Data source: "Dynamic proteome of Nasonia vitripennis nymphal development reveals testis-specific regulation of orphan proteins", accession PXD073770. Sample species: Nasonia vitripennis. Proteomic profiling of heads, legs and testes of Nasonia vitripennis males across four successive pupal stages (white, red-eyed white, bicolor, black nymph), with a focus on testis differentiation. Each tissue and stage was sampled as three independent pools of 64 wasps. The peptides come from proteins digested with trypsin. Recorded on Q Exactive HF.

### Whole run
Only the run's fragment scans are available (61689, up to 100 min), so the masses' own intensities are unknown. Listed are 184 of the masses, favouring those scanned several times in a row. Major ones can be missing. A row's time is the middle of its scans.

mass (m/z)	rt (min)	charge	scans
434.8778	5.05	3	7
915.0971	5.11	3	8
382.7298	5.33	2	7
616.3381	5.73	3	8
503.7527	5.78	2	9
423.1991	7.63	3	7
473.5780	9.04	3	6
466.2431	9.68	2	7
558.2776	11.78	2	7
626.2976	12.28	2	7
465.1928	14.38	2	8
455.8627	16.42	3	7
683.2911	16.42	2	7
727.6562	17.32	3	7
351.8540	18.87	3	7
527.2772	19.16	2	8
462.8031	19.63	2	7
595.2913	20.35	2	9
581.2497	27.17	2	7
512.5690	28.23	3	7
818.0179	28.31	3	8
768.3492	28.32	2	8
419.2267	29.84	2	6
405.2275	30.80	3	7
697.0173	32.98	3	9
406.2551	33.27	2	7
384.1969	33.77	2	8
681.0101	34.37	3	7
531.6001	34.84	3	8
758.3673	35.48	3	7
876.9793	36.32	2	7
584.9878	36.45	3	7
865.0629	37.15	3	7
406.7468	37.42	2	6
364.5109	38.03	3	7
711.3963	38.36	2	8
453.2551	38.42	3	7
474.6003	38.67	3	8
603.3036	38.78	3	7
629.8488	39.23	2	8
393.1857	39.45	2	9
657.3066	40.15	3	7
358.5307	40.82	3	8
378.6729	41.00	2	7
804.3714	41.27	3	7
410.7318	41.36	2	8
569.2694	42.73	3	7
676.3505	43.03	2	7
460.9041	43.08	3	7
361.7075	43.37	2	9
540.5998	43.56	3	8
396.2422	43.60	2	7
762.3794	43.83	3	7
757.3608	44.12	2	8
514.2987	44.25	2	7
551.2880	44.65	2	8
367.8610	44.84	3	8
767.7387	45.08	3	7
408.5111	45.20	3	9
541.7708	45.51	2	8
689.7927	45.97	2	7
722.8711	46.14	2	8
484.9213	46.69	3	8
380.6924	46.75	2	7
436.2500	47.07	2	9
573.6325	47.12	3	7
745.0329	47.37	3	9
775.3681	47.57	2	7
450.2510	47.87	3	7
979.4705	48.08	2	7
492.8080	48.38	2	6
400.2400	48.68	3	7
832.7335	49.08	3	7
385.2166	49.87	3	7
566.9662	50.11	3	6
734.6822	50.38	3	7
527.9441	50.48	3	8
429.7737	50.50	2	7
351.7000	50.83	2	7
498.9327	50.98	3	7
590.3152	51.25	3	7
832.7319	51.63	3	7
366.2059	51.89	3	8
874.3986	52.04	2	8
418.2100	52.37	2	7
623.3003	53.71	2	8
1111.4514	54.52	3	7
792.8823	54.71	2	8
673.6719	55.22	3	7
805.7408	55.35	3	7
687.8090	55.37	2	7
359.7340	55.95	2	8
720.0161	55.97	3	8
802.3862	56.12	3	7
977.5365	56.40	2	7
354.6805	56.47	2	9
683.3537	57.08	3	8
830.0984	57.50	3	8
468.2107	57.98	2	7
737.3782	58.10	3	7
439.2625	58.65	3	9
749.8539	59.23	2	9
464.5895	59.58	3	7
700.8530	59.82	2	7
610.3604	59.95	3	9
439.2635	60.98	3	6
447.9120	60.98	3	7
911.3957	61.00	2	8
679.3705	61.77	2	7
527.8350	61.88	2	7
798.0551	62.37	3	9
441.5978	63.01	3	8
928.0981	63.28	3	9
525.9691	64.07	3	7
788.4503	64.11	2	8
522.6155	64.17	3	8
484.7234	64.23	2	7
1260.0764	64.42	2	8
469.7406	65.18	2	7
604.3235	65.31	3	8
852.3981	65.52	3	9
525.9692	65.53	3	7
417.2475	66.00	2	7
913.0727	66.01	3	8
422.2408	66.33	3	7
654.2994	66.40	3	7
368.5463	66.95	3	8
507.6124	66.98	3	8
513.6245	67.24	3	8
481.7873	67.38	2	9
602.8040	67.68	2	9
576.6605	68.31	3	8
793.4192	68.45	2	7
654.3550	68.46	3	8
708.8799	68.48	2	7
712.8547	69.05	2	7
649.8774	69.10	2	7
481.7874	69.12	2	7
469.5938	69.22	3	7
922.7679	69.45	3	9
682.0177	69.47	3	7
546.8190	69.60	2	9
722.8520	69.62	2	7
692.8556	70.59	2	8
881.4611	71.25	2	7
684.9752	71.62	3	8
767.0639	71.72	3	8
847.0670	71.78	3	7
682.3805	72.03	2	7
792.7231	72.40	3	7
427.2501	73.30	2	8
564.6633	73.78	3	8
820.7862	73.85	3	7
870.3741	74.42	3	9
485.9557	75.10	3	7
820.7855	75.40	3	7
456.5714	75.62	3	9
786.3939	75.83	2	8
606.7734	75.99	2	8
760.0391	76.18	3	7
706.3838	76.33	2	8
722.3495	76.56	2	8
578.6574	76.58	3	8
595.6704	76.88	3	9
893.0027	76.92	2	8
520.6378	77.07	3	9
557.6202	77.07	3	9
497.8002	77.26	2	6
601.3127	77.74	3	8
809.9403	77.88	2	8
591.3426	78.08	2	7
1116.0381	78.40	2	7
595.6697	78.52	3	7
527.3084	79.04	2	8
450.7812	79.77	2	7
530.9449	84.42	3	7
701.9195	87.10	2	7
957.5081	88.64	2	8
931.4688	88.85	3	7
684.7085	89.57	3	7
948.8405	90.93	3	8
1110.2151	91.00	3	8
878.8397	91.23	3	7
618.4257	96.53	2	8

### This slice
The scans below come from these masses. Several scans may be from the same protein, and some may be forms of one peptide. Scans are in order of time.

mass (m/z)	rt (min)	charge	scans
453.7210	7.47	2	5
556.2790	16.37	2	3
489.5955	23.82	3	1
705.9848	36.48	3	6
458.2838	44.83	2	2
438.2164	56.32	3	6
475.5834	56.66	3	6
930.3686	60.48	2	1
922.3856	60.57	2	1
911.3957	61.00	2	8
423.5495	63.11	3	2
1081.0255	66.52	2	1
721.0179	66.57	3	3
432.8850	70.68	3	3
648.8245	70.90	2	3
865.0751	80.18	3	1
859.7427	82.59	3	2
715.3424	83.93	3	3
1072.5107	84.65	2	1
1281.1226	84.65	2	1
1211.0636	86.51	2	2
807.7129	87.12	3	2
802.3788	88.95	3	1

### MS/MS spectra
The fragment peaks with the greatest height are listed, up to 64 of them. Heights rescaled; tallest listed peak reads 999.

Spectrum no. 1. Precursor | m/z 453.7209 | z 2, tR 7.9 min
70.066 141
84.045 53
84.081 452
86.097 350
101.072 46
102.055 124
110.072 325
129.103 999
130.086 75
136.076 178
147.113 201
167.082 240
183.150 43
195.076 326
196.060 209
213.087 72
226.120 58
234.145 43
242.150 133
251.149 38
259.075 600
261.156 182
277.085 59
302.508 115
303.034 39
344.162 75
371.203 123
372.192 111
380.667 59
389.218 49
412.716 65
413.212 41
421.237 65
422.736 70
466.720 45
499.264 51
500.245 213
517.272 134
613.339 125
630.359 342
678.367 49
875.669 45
Assignment: EM[Oxidation]LQQNK, probability 99%
From: Heat shock protein 83 (A0A7M7GKI1)
Annotation:
84.045,Imm-E-H2O
84.081,Imm-K-NH3
86.097,Imm-L/I
101.072,Imm-Q
102.055,a1
129.103,y1-H2O
130.086,y1-NH3
147.113,y1
213.087,b2-CH4SO
259.075,b2-H2O
261.156,y2
277.085,b2
371.203,y3-H2O
372.192,y3-NH3
389.218,y3
499.264,y4-H2O
500.245,y4-NH3
517.272,y4
630.359,y5

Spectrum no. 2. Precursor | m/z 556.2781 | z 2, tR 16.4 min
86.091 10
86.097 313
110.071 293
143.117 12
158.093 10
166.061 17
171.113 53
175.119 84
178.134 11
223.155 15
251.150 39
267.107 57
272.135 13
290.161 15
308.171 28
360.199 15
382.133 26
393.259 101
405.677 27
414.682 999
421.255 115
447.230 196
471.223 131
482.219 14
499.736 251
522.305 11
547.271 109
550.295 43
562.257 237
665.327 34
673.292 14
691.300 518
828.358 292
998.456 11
Assignment: LGIHEDSANR, probability 99%
From: Heat shock protein 83 (A0A7M7GKI1)
Annotation:
86.097,Imm-L/I
110.071,Imm-H
143.117,a2
158.093,y1-NH3
171.113,b2
175.119,y1
223.155,int IH-CO
251.150,int IH
267.107,int HE
272.135,y2-NH3
308.171,int GIH
360.199,y3
382.133,int HED
393.259,a4
405.677,y7-H2O++
414.682,y7++
421.255,b4
447.230,y4
471.223,y8++
499.736,y9++
522.305,a5
547.271,parent-H2O++
550.295,b5
562.257,y5
665.327,b6
673.292,y6-H2O
691.300,y6
828.358,y7
998.456,y9

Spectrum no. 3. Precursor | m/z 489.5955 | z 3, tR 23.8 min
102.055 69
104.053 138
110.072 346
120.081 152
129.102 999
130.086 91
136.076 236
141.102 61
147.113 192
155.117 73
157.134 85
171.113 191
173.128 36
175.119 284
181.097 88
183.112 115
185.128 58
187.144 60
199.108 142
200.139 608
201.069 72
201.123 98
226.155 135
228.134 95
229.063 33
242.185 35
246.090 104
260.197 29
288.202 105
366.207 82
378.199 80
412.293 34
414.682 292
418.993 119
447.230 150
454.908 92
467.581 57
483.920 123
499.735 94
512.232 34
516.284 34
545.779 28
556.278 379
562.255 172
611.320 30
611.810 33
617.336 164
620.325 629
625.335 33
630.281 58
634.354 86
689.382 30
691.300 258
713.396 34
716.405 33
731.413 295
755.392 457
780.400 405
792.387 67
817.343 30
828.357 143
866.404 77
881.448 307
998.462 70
Relative to scan 2, this peptide measures about 355.22 Da heavier. Shared peaks include that scan's y1, y4, y5, y6, y7, y7++, y9 and y9++.
Assignment: NIKLGIHEDSANR, probability 99%
From: Heat shock protein 83 (A0A7M7GKI1)
Annotation:
102.055,Imm-E
110.072,Imm-H
175.119,y1
200.139,a2
226.155,b4-H2O++
228.134,b2
412.293,int IKLG
414.682,y7++
447.230,y4
483.920,parent-NH3+++
499.735,y9++
545.779,b10-NH3++
556.278,y10++
562.255,y5
611.320,y11-H2O++
611.810,y11-NH3++
620.325,y11++
691.300,y6
828.357,y7
998.462,y9

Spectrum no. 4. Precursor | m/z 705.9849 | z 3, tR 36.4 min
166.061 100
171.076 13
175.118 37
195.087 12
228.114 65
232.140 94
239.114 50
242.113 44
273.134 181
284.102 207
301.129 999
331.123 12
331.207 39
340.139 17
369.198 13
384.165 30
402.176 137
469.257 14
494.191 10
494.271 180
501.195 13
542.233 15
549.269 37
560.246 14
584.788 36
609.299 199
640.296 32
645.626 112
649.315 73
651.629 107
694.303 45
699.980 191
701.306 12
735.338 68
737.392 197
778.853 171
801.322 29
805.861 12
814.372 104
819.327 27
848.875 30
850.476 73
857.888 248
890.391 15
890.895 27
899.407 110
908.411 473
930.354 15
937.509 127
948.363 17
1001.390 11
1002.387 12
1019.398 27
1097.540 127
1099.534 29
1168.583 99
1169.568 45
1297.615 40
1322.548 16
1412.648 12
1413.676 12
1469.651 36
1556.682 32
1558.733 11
Assignment: YHTSASGDEAC[Carbamidomethyl]SLKDYVGR, probability 99%
From: Heat shock protein 83 (A0A7M7GKI1)
Annotation:
175.118,y1
232.140,y2
239.114,int HT
273.134,a2
301.129,b2
331.123,int ASGD
331.207,y3
369.198,y6++
384.165,b3-H2O
402.176,b3
469.257,y8++
494.271,y4
501.195,b10-H2O++
542.233,b5-H2O
549.269,y9++
560.246,b5
584.788,y10++
609.299,y5
649.315,y11++
651.629,y18+++
699.980,parent-H2O+++
735.338,y13++
737.392,y6
778.853,y14++
801.322,b8-H2O
805.861,y15-NH3++
814.372,y15++
819.327,b8
848.875,y16-H2O++
850.476,y7
857.888,y16++
899.407,y17-H2O++
908.411,y17++
930.354,b9-H2O
937.509,y8
948.363,b9
1001.390,b10-H2O
1002.387,b10-H2O iso1
1019.398,b10
1097.540,y9
1168.583,y10
1297.615,y11
1412.648,y12
1469.651,y13
1556.682,y14

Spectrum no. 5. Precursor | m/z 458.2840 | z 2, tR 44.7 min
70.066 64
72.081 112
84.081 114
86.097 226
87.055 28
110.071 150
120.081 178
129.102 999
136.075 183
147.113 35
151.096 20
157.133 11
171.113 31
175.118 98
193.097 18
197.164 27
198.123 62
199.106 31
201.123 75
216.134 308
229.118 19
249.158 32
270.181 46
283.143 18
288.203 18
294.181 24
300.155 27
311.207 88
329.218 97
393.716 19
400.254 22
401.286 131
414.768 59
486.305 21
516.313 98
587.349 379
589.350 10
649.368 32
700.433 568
Assignment: SKLADLLR, probability 99%
From: Heat shock protein 83 (A0A7M7GKI1)
Annotation:
84.081,Imm-K-NH3
86.097,Imm-L/I
175.118,y1
198.123,b2-H2O
199.106,b2-NH3
201.123,int DL-CO
216.134,b2
229.118,int DL
288.203,y2
294.181,y5++
300.155,int LAD
311.207,b3-H2O
329.218,b3
400.254,b4
401.286,y3
414.768,y7++
516.313,y4
587.349,y5
700.433,y6

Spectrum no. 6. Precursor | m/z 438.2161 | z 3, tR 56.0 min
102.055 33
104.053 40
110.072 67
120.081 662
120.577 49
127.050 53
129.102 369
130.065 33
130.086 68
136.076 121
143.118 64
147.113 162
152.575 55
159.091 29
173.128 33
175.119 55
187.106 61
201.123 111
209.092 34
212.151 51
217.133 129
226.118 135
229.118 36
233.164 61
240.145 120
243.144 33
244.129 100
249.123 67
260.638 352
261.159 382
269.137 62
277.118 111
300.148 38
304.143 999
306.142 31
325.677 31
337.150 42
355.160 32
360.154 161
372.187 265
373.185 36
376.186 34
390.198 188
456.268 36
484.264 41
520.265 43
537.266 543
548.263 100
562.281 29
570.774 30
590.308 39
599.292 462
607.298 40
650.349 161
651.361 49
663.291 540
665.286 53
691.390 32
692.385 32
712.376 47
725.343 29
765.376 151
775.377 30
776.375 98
Assignment: RM[Oxidation]PFDLFENK, probability 99%
From: Heat shock protein 83 (A0A7M7GKI1)
Annotation:
102.055,Imm-E
104.053,Imm-M
120.081,Imm-F
129.102,y1-H2O
130.086,y1-NH3
147.113,y1
152.575,b2++
201.123,int DL-CO
229.118,int DL
240.145,b2-CH4SO
243.144,y2-H2O
244.129,y2-NH3
249.123,int FE-CO
261.159,y2
269.137,y4++
277.118,int FE
304.143,b2
325.677,y5++
360.154,int PFD
372.187,y3-H2O
376.186,int FDL
390.198,y3
484.264,b4-CH4SO
520.265,a4
537.266,y4
548.263,b4
599.292,b5-CH4SO
650.349,y5
663.291,b5
712.376,b6-CH4SO
765.376,y6
776.375,b6

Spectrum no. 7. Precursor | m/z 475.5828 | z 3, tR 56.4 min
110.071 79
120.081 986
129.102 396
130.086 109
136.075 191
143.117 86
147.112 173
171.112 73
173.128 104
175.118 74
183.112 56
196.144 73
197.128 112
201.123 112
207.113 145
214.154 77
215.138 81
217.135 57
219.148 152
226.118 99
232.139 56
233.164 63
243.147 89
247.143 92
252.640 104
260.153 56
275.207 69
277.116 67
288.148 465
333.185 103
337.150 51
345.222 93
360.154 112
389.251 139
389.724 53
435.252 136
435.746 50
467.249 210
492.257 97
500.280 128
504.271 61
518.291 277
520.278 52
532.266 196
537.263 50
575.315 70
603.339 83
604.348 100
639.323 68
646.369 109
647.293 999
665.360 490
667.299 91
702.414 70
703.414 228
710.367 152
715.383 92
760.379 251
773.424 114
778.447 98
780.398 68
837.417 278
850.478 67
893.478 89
Assignment: RMPFDLFENKK, probability 99%
From: Heat shock protein 83 (A0A7M7GKI1)
Annotation:
120.081,Imm-F
129.102,y1-H2O
130.086,y1-NH3
147.112,y1
243.147,int NK
260.153,a2
275.207,y2
277.116,int FE
288.148,b2
333.185,y5++
360.154,int PFD
389.251,y3
389.724,y6++
500.280,y4-H2O
504.271,a4
518.291,y4
532.266,b4
647.293,b5
665.360,y5
760.379,b6
778.447,y6
893.478,y7

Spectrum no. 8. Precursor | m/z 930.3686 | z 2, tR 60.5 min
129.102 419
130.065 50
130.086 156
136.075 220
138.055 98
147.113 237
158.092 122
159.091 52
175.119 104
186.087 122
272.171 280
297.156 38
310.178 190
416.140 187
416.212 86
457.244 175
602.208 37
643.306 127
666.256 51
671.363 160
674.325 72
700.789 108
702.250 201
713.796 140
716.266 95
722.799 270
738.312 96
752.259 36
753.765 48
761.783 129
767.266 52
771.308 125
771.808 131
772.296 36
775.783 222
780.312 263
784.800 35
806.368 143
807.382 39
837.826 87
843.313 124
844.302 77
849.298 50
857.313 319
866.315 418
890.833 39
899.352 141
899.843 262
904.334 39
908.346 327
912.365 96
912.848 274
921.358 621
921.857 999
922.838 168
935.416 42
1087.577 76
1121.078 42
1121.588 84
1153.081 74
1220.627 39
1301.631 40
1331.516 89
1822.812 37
Assignment: NADDITQEEYGEFYK plus a calcium ion in place of two protons (+37.947 Da), site not determined, probability 90%
From: Heat shock protein 83 (A0A7M7GKI1)
Annotation:
129.102,y1-H2O
130.086,y1-NH3
136.075,Imm-Y
147.113,y1
158.092,a2
186.087,b2
310.178,y2
416.140,b4
457.244,y3
643.306,y5
666.256,y10++
713.796,y11-H2O++
722.799,y11++
771.308,y12-H2O++
771.808,y12-NH3++
780.312,y12++
806.368,y6
837.826,y13++
921.358,parent-H2O++
921.857,parent-NH3++
935.416,y7
1331.516,y10

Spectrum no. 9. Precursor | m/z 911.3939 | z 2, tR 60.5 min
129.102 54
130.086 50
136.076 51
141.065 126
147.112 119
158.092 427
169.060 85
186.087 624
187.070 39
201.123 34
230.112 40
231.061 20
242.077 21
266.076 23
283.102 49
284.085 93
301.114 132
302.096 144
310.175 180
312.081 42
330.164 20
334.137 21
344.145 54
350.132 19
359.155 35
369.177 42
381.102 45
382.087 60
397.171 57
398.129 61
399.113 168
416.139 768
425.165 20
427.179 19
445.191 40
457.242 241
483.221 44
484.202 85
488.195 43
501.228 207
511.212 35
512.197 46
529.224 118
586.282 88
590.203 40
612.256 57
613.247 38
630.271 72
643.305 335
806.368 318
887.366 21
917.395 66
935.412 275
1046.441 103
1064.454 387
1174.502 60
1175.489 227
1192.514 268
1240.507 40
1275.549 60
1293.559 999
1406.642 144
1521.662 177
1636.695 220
Relative to scan 8, the neutral mass is about 37.95 Da lighter. The peaks in common include that scan's b2, b4, y1, y2, y3, y5, y6 and y7. Shifted by that mass: scan 8's y10 to 1293.559.
Assignment: NADDITQEEYGEFYK, probability 99%
From: Heat shock protein 83 (A0A7M7GKI1)
Annotation:
129.102,y1-H2O
130.086,y1-NH3
136.076,Imm-Y
147.112,y1
158.092,a2
169.060,b2-NH3
186.087,b2
187.070,int AD
230.112,int TQ
231.061,int DD
283.102,b3-H2O
284.085,b3-NH3
301.114,b3
302.096,int ADD
310.175,y2
330.164,int DIT
334.137,int GEF
344.145,int DDI
350.132,int EYG
359.155,int TQE
398.129,b4-H2O
399.113,b4-NH3
416.139,b4
445.191,int DDIT
457.242,y3
488.195,int TQEE
501.228,a5
511.212,b5-H2O
512.197,b5-NH3
529.224,b5
586.282,y4
612.256,b6-H2O
613.247,b6-NH3
630.271,b6
643.305,y5
806.368,y6
887.366,b8
917.395,y7-H2O
935.412,y7
1046.441,y8-H2O
1064.454,y8
1174.502,y9-H2O
1175.489,y9-NH3
1192.514,y9
1275.549,y10-H2O
1293.559,y10
1406.642,y11
1521.662,y12
1636.695,y13

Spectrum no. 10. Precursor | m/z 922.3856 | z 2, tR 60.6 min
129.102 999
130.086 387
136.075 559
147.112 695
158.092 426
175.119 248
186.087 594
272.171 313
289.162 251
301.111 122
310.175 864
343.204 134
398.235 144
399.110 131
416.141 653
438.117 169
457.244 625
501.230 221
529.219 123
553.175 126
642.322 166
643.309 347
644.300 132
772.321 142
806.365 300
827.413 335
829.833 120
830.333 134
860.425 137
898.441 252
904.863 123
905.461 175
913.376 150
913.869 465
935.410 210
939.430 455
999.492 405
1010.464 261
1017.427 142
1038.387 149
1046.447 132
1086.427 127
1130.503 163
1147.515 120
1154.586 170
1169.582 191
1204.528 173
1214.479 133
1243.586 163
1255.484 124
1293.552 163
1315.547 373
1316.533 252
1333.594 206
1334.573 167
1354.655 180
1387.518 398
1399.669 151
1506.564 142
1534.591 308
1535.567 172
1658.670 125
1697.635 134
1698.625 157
Relative to scan 9, this peptide measures about 21.98 Da heavier. The peaks in common include that scan's b4, b5, y1, y2, y3, y5, y6 and y7. Shifted by that mass: scan 9's y8 to 1086.427, y9 to 1214.479, y10 to 1315.547, y13 to 1658.670.
Assignment: NADDITQEEYGEFYK with a sodium ion in place of a proton (+21.982 Da); the site is not settled, probability 90%
From: Heat shock protein 83 (A0A7M7GKI1)
Annotation:
129.102,y1-H2O
130.086,y1-NH3
136.075,Imm-Y
147.112,y1
158.092,a2
186.087,b2
301.111,b3
310.175,y2
399.110,b4-NH3
416.141,b4
457.244,y3
501.230,a5
529.219,b5
643.309,y5
772.321,y12++
806.365,y6
829.833,y13++
830.333,y13++ iso1
913.376,parent-H2O++
913.869,parent-NH3++
935.410,y7
1038.387,b9
1086.427,y8
1214.479,y9
1315.547,y10
1387.518,b12
1534.591,b13
1658.670,y13
1697.635,b14
1698.625,b14 iso1

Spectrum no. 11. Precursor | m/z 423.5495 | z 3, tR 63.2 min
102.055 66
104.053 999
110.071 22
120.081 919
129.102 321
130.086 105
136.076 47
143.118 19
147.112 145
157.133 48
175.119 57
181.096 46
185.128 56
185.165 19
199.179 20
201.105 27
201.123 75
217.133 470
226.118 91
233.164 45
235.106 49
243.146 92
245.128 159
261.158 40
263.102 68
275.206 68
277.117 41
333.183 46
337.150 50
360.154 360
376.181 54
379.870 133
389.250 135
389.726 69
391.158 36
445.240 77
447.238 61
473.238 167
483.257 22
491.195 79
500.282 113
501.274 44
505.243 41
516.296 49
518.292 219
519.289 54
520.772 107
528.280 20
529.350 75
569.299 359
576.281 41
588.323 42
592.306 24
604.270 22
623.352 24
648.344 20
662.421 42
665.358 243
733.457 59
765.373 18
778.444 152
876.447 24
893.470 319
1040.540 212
Relative to scan 7, the neutral mass is about 156.10 Da lighter. Shared peaks include scan 7's y2, y3, y4, y5, y5++, y6, y6++ and y7. Shifted by that mass: scan 7's b5 to 491.195 (b4 here).
Assignment: MPFDLFENKK, probability 99%
From: Heat shock protein 83 (A0A7M7GKI1)
Annotation:
102.055,Imm-E
104.053,Imm-M
120.081,Imm-F
129.102,y1-H2O
130.086,y1-NH3
147.112,y1
201.105,a2
217.133,int PF-CO
233.164,int LF-CO
235.106,int FD-CO
243.146,int NK
245.128,int PF
261.158,int LF
263.102,int FD
275.206,y2
277.117,int FE
333.183,y5++
360.154,int PFD
379.870,y9+++
389.250,y3
389.726,y6++
391.158,int FEN
447.238,y7++
473.238,int PFDL
491.195,b4
500.282,y4-H2O
518.292,y4
520.772,y8++
569.299,y9++
665.358,y5
778.444,y6
876.447,y7-NH3
893.470,y7
1040.540,y8

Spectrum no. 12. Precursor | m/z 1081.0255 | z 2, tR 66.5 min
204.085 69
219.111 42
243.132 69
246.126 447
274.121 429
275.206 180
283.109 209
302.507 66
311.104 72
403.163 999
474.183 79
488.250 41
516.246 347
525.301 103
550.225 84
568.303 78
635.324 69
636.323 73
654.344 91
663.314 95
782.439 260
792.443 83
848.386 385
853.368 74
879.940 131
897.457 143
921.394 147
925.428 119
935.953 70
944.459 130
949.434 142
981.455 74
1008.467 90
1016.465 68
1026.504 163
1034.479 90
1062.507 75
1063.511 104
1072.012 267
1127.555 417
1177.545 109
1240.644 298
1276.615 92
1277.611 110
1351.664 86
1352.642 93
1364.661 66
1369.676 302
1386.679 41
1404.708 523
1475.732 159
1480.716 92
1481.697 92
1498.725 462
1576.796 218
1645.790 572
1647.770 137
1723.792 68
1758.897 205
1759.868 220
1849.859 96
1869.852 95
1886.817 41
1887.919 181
Assignment: C[Carbamidomethyl]LELFEELTEDKESYKK, probability 99%
From: Heat shock protein 83 (A0A7M7GKI1)
Annotation:
243.132,int LE
246.126,a2
274.121,b2
275.206,y2
403.163,b3
488.250,a4
516.246,b4
525.301,y4
635.324,a5
654.344,y5
663.314,b5
782.439,y6
879.940,y14++
897.457,y7
921.394,b7
935.953,y15-NH3++
944.459,y15++
1016.465,b8-H2O
1026.504,y8
1034.479,b8
1072.012,parent-H2O++
1127.555,y9
1240.644,y10
1351.664,y11-H2O
1352.642,y11-NH3
1369.676,y11
1480.716,y12-H2O
1481.697,y12-NH3
1498.725,y12
1645.790,y13
1886.817,b15
1887.919,y15

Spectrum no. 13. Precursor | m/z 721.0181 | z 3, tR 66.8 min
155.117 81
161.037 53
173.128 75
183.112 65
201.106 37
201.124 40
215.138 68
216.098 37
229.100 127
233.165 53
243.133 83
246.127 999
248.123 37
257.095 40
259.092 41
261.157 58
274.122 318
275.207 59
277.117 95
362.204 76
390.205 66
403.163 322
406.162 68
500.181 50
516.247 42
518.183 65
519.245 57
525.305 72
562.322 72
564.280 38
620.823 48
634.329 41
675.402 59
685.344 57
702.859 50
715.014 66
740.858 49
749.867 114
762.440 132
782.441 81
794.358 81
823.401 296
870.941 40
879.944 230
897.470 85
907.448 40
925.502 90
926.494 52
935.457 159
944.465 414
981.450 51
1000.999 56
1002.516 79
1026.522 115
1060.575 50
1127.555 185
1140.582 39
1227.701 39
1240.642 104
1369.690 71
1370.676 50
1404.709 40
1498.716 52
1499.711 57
Same neutral mass as scan 12, at another charge and at about the same time. The peaks in common include scan 12's y6, y7, y9, y10, y11, y12, y14++ and y15++.
Assignment: C[Carbamidomethyl]LELFEELTEDKESYKK, probability 99%
From: Heat shock protein 83 (A0A7M7GKI1)
Annotation:
215.138,int LT
233.165,int LF-CO
243.133,int LE
246.127,a2
259.092,int EE
261.157,int LF
274.122,b2
275.207,y2
277.117,int FE
390.205,int ELF
403.163,b3
406.162,int FEE
516.247,b4
519.245,int ELFE
525.305,y4
564.280,y9++
620.823,y10++
685.344,y11++
715.014,parent-H2O+++
740.858,y12-H2O++
749.867,y12++
782.441,y6
823.401,y13++
870.941,y14-H2O++
879.944,y14++
897.470,y7
935.457,y15-H2O++
944.465,y15++
1000.999,y16++
1127.555,y9
1240.642,y10
1369.690,y11
1498.716,y12
1499.711,y12 iso1

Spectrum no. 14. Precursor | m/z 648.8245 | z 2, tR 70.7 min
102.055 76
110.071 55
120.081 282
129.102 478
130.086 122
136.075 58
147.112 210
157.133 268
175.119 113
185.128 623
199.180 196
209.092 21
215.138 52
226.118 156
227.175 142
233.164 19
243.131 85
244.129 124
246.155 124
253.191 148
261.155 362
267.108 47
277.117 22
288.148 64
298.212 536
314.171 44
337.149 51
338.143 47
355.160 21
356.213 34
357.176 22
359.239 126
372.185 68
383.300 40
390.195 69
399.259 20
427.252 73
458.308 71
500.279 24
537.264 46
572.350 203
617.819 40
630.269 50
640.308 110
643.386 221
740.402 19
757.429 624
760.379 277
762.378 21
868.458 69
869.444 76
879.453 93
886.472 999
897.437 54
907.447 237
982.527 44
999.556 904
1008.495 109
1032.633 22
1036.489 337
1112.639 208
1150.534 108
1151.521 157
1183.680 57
Against scan 6, this peptide measures about 15.99 Da lighter. The peaks in common include scan 6's y1, y2, y3 and y4. Shifted by that mass: that scan's b2 to 288.148, b6 to 760.379.
Assignment: RMPFDLFENK, probability 99%
From: Heat shock protein 83 (A0A7M7GKI1)
Annotation:
102.055,Imm-E
120.081,Imm-F
129.102,y1-H2O
130.086,y1-NH3
147.112,y1
244.129,y2-NH3
261.155,y2
288.148,b2
372.185,y3-H2O
390.195,y3
537.264,y4
630.269,b5-NH3
640.308,parent-NH3++
760.379,b6
879.453,a7
907.447,b7
1008.495,a8
1036.489,b8
1150.534,b9

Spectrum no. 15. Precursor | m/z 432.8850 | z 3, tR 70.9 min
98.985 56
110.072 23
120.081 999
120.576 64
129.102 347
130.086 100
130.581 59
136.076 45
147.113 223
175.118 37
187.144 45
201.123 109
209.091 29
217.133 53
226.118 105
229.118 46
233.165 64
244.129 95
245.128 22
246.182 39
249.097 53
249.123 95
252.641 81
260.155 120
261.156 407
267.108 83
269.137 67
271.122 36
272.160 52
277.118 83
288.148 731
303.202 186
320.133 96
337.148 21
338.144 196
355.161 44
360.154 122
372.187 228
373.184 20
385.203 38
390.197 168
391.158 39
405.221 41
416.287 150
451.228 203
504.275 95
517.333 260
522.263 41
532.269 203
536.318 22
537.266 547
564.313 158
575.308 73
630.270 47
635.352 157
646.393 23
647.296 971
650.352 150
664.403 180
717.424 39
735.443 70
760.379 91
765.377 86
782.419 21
The same neutral mass as scan 14, in a different charge state and at about the same time. Shared peaks include scan 14's b2, b6, y1, y2, y3 and y4.
Assignment: RMPFDLFENK, probability 99%
From: Heat shock protein 83 (A0A7M7GKI1)
Annotation:
120.081,Imm-F
129.102,y1-H2O
130.086,y1-NH3
147.113,y1
201.123,int DL-CO
217.133,int PF-CO
229.118,int DL
244.129,y2-NH3
245.128,int PF
249.123,int FE-CO
260.155,a2
261.156,y2
269.137,y4++
271.122,b2-NH3
277.118,int FE
288.148,b2
360.154,int PFD
372.187,y3-H2O
385.203,b3
390.197,y3
391.158,int FEN
504.275,a4
532.269,b4
537.266,y4
630.270,b5-NH3
647.296,b5
650.352,y5
760.379,b6
765.377,y6
Further peaks fit a co-eluting peptide: EHALLAFTLGVK, charge 3, m/z 433.59; its peaks: y2 246.182, b2 267.108, y3 303.202, b3 338.144, y4 416.287, b4 451.228, y5 517.333, b5 564.313, b6 635.352, y6 664.403, y7 735.443, b7 782.419

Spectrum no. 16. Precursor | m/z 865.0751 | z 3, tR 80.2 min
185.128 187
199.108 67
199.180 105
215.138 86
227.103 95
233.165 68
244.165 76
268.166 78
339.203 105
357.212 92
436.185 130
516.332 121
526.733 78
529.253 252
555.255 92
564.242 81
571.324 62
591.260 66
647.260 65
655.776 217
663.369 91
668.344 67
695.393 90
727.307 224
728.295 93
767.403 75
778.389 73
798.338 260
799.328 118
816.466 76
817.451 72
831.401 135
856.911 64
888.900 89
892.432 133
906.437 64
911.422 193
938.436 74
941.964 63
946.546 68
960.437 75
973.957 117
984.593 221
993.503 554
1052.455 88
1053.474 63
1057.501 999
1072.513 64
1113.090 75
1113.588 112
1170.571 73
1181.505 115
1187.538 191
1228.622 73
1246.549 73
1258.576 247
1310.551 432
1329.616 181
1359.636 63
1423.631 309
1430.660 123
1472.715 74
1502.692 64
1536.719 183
Assignment: RVFIM[Oxidation]DNC[Carbamidomethyl]EELIPEYLNFM[Oxidation]K, probability 99%
From: Heat shock protein 83 (A0A7M7GKI1)
Annotation:
199.108,int PE-CO
227.103,int PE
516.332,b4
526.733,b8++
529.253,y8++
555.255,y4
591.260,b9++
647.260,b10-NH3++
655.776,b10++
663.369,b5
668.344,y5
767.403,y6-CH4SO
778.389,b6
831.401,y6
892.432,b7
960.437,y7
993.503,y8-CH4SO
1052.455,b8
1057.501,y8
1170.571,y9
1181.505,b9
1246.549,b10-CH4SO
1310.551,b10
1359.636,b11-CH4SO
1423.631,b11
1472.715,b12-CH4SO
1536.719,b12

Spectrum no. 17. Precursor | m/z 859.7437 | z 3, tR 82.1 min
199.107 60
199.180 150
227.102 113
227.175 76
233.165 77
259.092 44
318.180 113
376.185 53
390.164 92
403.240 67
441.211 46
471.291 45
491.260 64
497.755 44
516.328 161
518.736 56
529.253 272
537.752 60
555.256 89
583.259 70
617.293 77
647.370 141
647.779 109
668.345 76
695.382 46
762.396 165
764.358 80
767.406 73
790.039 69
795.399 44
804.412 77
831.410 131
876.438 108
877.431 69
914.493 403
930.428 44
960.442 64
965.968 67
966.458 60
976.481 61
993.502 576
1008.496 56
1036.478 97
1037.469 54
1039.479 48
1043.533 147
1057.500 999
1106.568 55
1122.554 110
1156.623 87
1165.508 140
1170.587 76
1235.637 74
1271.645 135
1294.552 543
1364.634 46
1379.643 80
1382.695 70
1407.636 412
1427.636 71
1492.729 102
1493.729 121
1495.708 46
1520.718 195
Compared with scan 16, the neutral mass is about 15.99 Da lighter. Recurring here: scan 16's b4, y4, y5, y6, y7, y8, y8++ and y9. Moved by the same mass, divided by the ion's charge: scan 16's b5 to 647.370, b6 to 762.396, b7 to 876.438, b8 to 1036.478, b8++ to 518.736.
Assignment: RVFIMDNC[Carbamidomethyl]EELIPEYLNFM[Oxidation]K, probability 99%
From: Heat shock protein 83 (A0A7M7GKI1)
Annotation:
199.107,int PE-CO
199.180,int LI-CO
227.102,int PE
227.175,int LI
259.092,int EE
390.164,int PEY
403.240,b3
441.211,y3
491.260,y4-CH4SO
516.328,b4
518.736,b8++
529.253,y8++
555.256,y4
583.259,b9++
617.293,int PEYLN
647.370,b5
647.779,b10++
668.345,y5
762.396,b6
764.358,int PEYLNF
767.406,y6-CH4SO
831.410,y6
876.438,b7
960.442,y7
993.502,y8-CH4SO
1036.478,b8
1039.479,y8-H2O
1057.500,y8
1165.508,b9
1170.587,y9
1294.552,b10
1379.643,a11
1407.636,b11
1492.729,a12
1493.729,a12 iso1
1520.718,b12

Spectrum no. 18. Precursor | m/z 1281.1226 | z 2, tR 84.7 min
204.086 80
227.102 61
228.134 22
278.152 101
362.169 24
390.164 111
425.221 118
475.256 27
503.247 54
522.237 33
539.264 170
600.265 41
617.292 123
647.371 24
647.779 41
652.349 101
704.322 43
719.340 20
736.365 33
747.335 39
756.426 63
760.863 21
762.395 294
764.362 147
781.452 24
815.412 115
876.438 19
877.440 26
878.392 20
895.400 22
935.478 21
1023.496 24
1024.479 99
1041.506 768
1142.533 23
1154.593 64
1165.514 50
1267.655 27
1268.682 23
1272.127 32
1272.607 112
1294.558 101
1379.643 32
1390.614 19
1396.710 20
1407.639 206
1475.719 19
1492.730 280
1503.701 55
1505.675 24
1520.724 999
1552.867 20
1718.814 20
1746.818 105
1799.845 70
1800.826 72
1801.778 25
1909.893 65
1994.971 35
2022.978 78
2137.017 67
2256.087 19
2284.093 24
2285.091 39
Compared with scan 17, this peptide measures about 15.98 Da lighter. The peaks in common include scan 17's b5, b6, b7, b9, b10, b10++, b11 and b12. Shifted by that mass: scan 17's y8 to 1041.506, y9 to 1154.593.
Assignment: RVFIMDNC[Carbamidomethyl]EELIPEYLNFMK, probability 90%
From: Heat shock protein 83 (A0A7M7GKI1)
Annotation:
227.102,int PE
228.134,int LN
278.152,y2
390.164,int PEY
425.221,y3
503.247,int IPEY
522.237,y4-NH3
539.264,y4
617.292,int PEYLN
647.371,b5
647.779,b10++
652.349,y5
704.322,b11++
760.863,b12++
762.395,b6
764.362,int PEYLNF
815.412,y6
876.438,b7
1023.496,y8-H2O
1024.479,y8-NH3
1041.506,y8
1142.533,b18++
1154.593,y9
1165.514,b9
1272.607,parent-NH3++
1294.558,b10
1379.643,a11
1390.614,b11-NH3
1396.710,y11
1407.639,b11
1492.730,a12
1503.701,b12-NH3
1520.724,b12
1718.814,a14
1746.818,b14
1799.845,y14
1909.893,b15
1994.971,a16
2022.978,b16
2137.017,b17
2256.087,a18
2284.093,b18
2285.091,b18 iso1

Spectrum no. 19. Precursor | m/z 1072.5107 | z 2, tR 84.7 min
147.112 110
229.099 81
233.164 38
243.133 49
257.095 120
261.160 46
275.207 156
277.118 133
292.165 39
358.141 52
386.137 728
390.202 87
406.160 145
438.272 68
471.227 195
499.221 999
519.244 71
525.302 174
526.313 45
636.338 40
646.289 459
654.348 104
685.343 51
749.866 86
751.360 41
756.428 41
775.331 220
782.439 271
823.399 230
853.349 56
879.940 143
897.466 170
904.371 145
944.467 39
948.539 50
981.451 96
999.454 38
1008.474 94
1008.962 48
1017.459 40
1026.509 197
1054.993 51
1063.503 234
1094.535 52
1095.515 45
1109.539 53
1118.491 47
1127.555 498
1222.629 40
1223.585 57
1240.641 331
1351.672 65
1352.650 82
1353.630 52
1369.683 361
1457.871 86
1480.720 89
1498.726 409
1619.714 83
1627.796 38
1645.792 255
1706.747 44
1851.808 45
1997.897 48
Compared with scan 13, this peptide measures about 17.03 Da lighter. The peaks in common include scan 13's y10, y11, y11++, y12, y12++, y13++, y14++ and y15++. Moved by the same mass: scan 13's b2 to 257.095, b3 to 386.137, b4 to 499.221.
Assignment: C[Pyro-carbamidomethyl]LELFEELTEDKESYKK, probability 75%
From: Heat shock protein 83 (A0A7M7GKI1), if the peptide is right
Annotation:
147.112,y1
229.099,a2
233.164,int LF-CO
243.133,int LE
257.095,b2
261.160,int LF
275.207,y2
277.118,int FE
292.165,int YK
358.141,a3
386.137,b3
390.202,int ELF
406.160,int FEE
438.272,y3
471.227,a4
499.221,b4
519.244,int ELFE
525.302,y4
636.338,y5-H2O
646.289,b5
654.348,y5
685.343,y11++
749.866,y12++
775.331,b6
782.439,y6
823.399,y13++
879.940,y14++
897.466,y7
904.371,b7
944.467,y15++
999.454,b16++
1017.459,b8
1026.509,y8
1063.503,parent-H2O++
1109.539,y9-H2O
1127.555,y9
1222.629,y10-H2O
1240.641,y10
1351.672,y11-H2O
1352.650,y11-NH3
1369.683,y11
1480.720,y12-H2O
1498.726,y12
1619.714,b13
1627.796,y13-H2O
1645.792,y13
1706.747,b14
1851.808,b15-H2O
1997.897,b16

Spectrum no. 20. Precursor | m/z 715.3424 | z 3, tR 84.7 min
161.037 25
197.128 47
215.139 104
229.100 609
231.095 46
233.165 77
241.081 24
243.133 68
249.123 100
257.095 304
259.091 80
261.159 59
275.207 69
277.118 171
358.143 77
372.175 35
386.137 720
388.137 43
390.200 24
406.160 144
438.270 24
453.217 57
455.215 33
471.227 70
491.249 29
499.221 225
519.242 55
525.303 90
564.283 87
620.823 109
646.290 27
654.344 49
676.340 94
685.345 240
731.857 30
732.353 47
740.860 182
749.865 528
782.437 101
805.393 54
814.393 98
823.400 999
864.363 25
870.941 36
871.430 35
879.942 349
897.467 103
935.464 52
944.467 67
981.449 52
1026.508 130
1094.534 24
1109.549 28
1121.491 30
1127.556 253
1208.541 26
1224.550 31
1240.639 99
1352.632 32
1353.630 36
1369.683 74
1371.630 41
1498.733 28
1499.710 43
Relative to scan 13, the neutral mass is about 17.03 Da lighter. The peaks in common include that scan's y10++, y11, y11++, y12, y12++, y13++, y14++ and y15++. Shifted by that mass: scan 13's b2 to 257.095, b3 to 386.137, b4 to 499.221.
Assignment: C[Pyro-carbamidomethyl]LELFEELTEDKESYKK, probability 75%
From: Heat shock protein 83 (A0A7M7GKI1), if the peptide is right
Annotation:
197.128,int LT-H2O
215.139,int LT
229.100,a2
233.165,int LF-CO
241.081,int EE-H2O
243.133,int LE
249.123,int FE-CO
257.095,b2
259.091,int EE
261.159,int LF
275.207,y2
277.118,int FE
358.143,a3
372.175,int EEL
386.137,b3
390.200,int ELF
406.160,int FEE
438.270,y3
471.227,a4
499.221,b4
519.242,int ELFE
525.303,y4
564.283,y9++
620.823,y10++
646.290,b5
654.344,y5
676.340,y11-H2O++
685.345,y11++
740.860,y12-H2O++
749.865,y12++
782.437,y6
814.393,y13-H2O++
823.400,y13++
870.941,y14-H2O++
871.430,y14-NH3++
879.942,y14++
897.467,y7
935.464,y15-H2O++
944.467,y15++
1026.508,y8
1109.549,y9-H2O
1127.556,y9
1240.639,y10
1369.683,y11
1498.733,y12

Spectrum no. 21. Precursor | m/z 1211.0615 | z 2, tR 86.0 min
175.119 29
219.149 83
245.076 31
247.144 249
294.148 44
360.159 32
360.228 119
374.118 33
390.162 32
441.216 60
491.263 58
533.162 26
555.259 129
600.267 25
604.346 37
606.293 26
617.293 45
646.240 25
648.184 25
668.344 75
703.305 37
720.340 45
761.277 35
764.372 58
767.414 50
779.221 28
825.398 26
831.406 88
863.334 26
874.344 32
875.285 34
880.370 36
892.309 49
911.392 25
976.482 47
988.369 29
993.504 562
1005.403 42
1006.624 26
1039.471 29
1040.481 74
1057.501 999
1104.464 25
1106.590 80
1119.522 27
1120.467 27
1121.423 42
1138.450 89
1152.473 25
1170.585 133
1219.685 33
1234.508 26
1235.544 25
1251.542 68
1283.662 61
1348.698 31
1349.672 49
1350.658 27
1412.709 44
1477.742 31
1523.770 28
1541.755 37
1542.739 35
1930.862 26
Compared with scan 17, this peptide measures about 156.10 Da lighter. Shared peaks include scan 17's y3, y4, y5, y6, y8 and y9. Shifted by that mass: that scan's b3 to 247.144 (b2 here), b4 to 360.228 (b3 here), b5 to 491.263 (b4 here), b6 to 606.293 (b5 here), b7 to 720.340 (b6 here).
Assignment: VFIMDNC[Carbamidomethyl]EELIPEYLNFM[Oxidation]K, probability 99%
From: Heat shock protein 83 (A0A7M7GKI1)
Annotation:
219.149,a2
247.144,b2
294.148,y2
360.159,int IMD
360.228,b3
390.162,int PEY
441.216,y3
491.263,b4
533.162,int NC[Carbamidomethyl]EE
555.259,y4
604.346,y5-CH4SO
606.293,b5
617.293,int PEYLN
668.344,y5
703.305,b6-NH3
720.340,b6
831.406,y6
863.334,b7-NH3
880.370,b7
993.504,y8-CH4SO
1040.481,y8-NH3
1057.501,y8
1106.590,y9-CH4SO
1121.423,b9-NH3
1138.450,b9
1170.585,y9
1234.508,b10-NH3
1251.542,b10
1283.662,y10
1412.709,y11
1541.755,y12
1930.862,y15

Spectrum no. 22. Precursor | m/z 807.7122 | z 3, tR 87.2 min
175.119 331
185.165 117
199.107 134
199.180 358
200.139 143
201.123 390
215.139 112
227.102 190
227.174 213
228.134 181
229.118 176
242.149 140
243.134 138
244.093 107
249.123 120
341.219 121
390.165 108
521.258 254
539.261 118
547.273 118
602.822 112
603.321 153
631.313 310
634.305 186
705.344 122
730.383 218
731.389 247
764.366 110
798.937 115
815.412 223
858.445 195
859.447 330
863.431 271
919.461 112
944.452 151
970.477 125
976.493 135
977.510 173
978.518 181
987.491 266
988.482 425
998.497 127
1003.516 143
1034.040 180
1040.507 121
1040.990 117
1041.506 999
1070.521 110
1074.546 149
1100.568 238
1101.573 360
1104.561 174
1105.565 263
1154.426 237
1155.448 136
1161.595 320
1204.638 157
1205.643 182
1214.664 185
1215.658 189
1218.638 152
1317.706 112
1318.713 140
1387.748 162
Relative to scan 18, this peptide measures about 140.12 Da lighter. Recurring here: that scan's y4, y6 and y8.
Assignment: VFIM[Oxidation]DNC[Carbamidomethyl]EELIPEYLNFMK, probability 90%
From: Heat shock protein 83 (A0A7M7GKI1)
Annotation:
521.258,y8++
539.261,y4
815.412,y6
944.452,y7
1041.506,y8

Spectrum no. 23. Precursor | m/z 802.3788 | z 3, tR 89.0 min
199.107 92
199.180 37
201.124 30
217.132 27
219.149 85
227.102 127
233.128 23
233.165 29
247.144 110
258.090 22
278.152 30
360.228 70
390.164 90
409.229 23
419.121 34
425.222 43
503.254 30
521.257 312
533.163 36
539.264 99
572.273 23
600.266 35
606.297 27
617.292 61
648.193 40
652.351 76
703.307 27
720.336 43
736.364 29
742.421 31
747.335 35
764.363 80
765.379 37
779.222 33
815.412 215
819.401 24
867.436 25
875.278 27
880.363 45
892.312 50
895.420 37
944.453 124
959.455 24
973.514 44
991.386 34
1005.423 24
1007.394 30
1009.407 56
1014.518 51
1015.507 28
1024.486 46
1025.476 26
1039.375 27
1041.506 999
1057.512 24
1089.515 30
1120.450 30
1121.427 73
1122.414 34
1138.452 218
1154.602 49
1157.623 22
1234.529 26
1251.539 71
Against scan 21, the neutral mass is about 15.99 Da lighter. Recurring here: scan 21's b2, b3, b5, b6, b7, b9 and b10. Moved by the same mass: that scan's y2 to 278.152, y3 to 425.222, y4 to 539.264, y5 to 652.351, y6 to 815.412.
Assignment: VFIMDNC[Carbamidomethyl]EELIPEYLNFMK, probability 99%
From: Heat shock protein 83 (A0A7M7GKI1)
Annotation:
199.107,int PE-CO
219.149,a2
227.102,int PE
247.144,b2
278.152,y2
360.228,b3
390.164,int PEY
419.121,int C[Carbamidomethyl]EE
425.222,y3
521.257,y8++
533.163,int NC[Carbamidomethyl]EE
539.264,y4
606.297,b5
617.292,int PEYLN
652.351,y5
703.307,b6-NH3
720.336,b6
764.363,int PEYLNF
815.412,y6
880.363,b7
944.453,y7
1009.407,b8
1024.486,y8-NH3
1041.506,y8
1120.450,b9-H2O
1121.427,b9-NH3
1138.452,b9
1251.539,b10

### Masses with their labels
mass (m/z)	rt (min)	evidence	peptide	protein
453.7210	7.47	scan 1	EM[Oxidation]LQQNK	Heat shock protein 83 (A0A7M7GKI1)
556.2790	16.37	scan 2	LGIHEDSANR	Heat shock protein 83 (A0A7M7GKI1)
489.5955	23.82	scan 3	NIKLGIHEDSANR	Heat shock protein 83 (A0A7M7GKI1)
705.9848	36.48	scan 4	YHTSASGDEAC[Carbamidomethyl]SLKDYVGR	Heat shock protein 83 (A0A7M7GKI1)
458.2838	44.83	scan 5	SKLADLLR	Heat shock protein 83 (A0A7M7GKI1)
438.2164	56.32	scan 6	RM[Oxidation]PFDLFENK	Heat shock protein 83 (A0A7M7GKI1)
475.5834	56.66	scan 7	RMPFDLFENKK	Heat shock protein 83 (A0A7M7GKI1)
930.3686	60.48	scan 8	NADDITQEEYGEFYK, carrying a calcium ion in place of two protons (+37.947 Da) at an undetermined site	Heat shock protein 83 (A0A7M7GKI1)
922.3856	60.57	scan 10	NADDITQEEYGEFYK and a sodium ion in place of a proton (+21.982 Da), position not fixed by the fragments	Heat shock protein 83 (A0A7M7GKI1)
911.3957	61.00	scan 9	NADDITQEEYGEFYK	Heat shock protein 83 (A0A7M7GKI1)
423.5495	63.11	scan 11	MPFDLFENKK	Heat shock protein 83 (A0A7M7GKI1)
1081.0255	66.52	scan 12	C[Carbamidomethyl]LELFEELTEDKESYKK	Heat shock protein 83 (A0A7M7GKI1)
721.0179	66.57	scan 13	C[Carbamidomethyl]LELFEELTEDKESYKK	Heat shock protein 83 (A0A7M7GKI1)
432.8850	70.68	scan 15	RMPFDLFENK	Heat shock protein 83 (A0A7M7GKI1)
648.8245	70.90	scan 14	RMPFDLFENK	Heat shock protein 83 (A0A7M7GKI1)
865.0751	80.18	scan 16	RVFIM[Oxidation]DNC[Carbamidomethyl]EELIPEYLNFM[Oxidation]K	Heat shock protein 83 (A0A7M7GKI1)
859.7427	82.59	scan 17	RVFIMDNC[Carbamidomethyl]EELIPEYLNFM[Oxidation]K	Heat shock protein 83 (A0A7M7GKI1)
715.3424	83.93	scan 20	C[Pyro-carbamidomethyl]LELFEELTEDKESYKK (uncertain)	Heat shock protein 83 (A0A7M7GKI1), if the peptide is right
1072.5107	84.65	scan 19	C[Pyro-carbamidomethyl]LELFEELTEDKESYKK (uncertain)	Heat shock protein 83 (A0A7M7GKI1), if the peptide is right
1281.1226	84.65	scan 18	RVFIMDNC[Carbamidomethyl]EELIPEYLNFMK	Heat shock protein 83 (A0A7M7GKI1)
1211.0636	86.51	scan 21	VFIMDNC[Carbamidomethyl]EELIPEYLNFM[Oxidation]K	Heat shock protein 83 (A0A7M7GKI1)
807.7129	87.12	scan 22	VFIM[Oxidation]DNC[Carbamidomethyl]EELIPEYLNFMK	Heat shock protein 83 (A0A7M7GKI1)
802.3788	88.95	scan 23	VFIMDNC[Carbamidomethyl]EELIPEYLNFMK	Heat shock protein 83 (A0A7M7GKI1)

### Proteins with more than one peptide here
- Scans 1, 2, 3, 4, 5, 6, 7, 8, 9, 10, 11, 12, 13, 14, 15, 16, 17, 18, 21, 22 and 23: 12 peptides of Heat shock protein 83 (A0A7M7GKI1). These scans cover residues 292-306, 338-348, 359-378, 393-399, 412-428 and 436-475 of its 723 residues. Scans 19 and 20 may belong here too.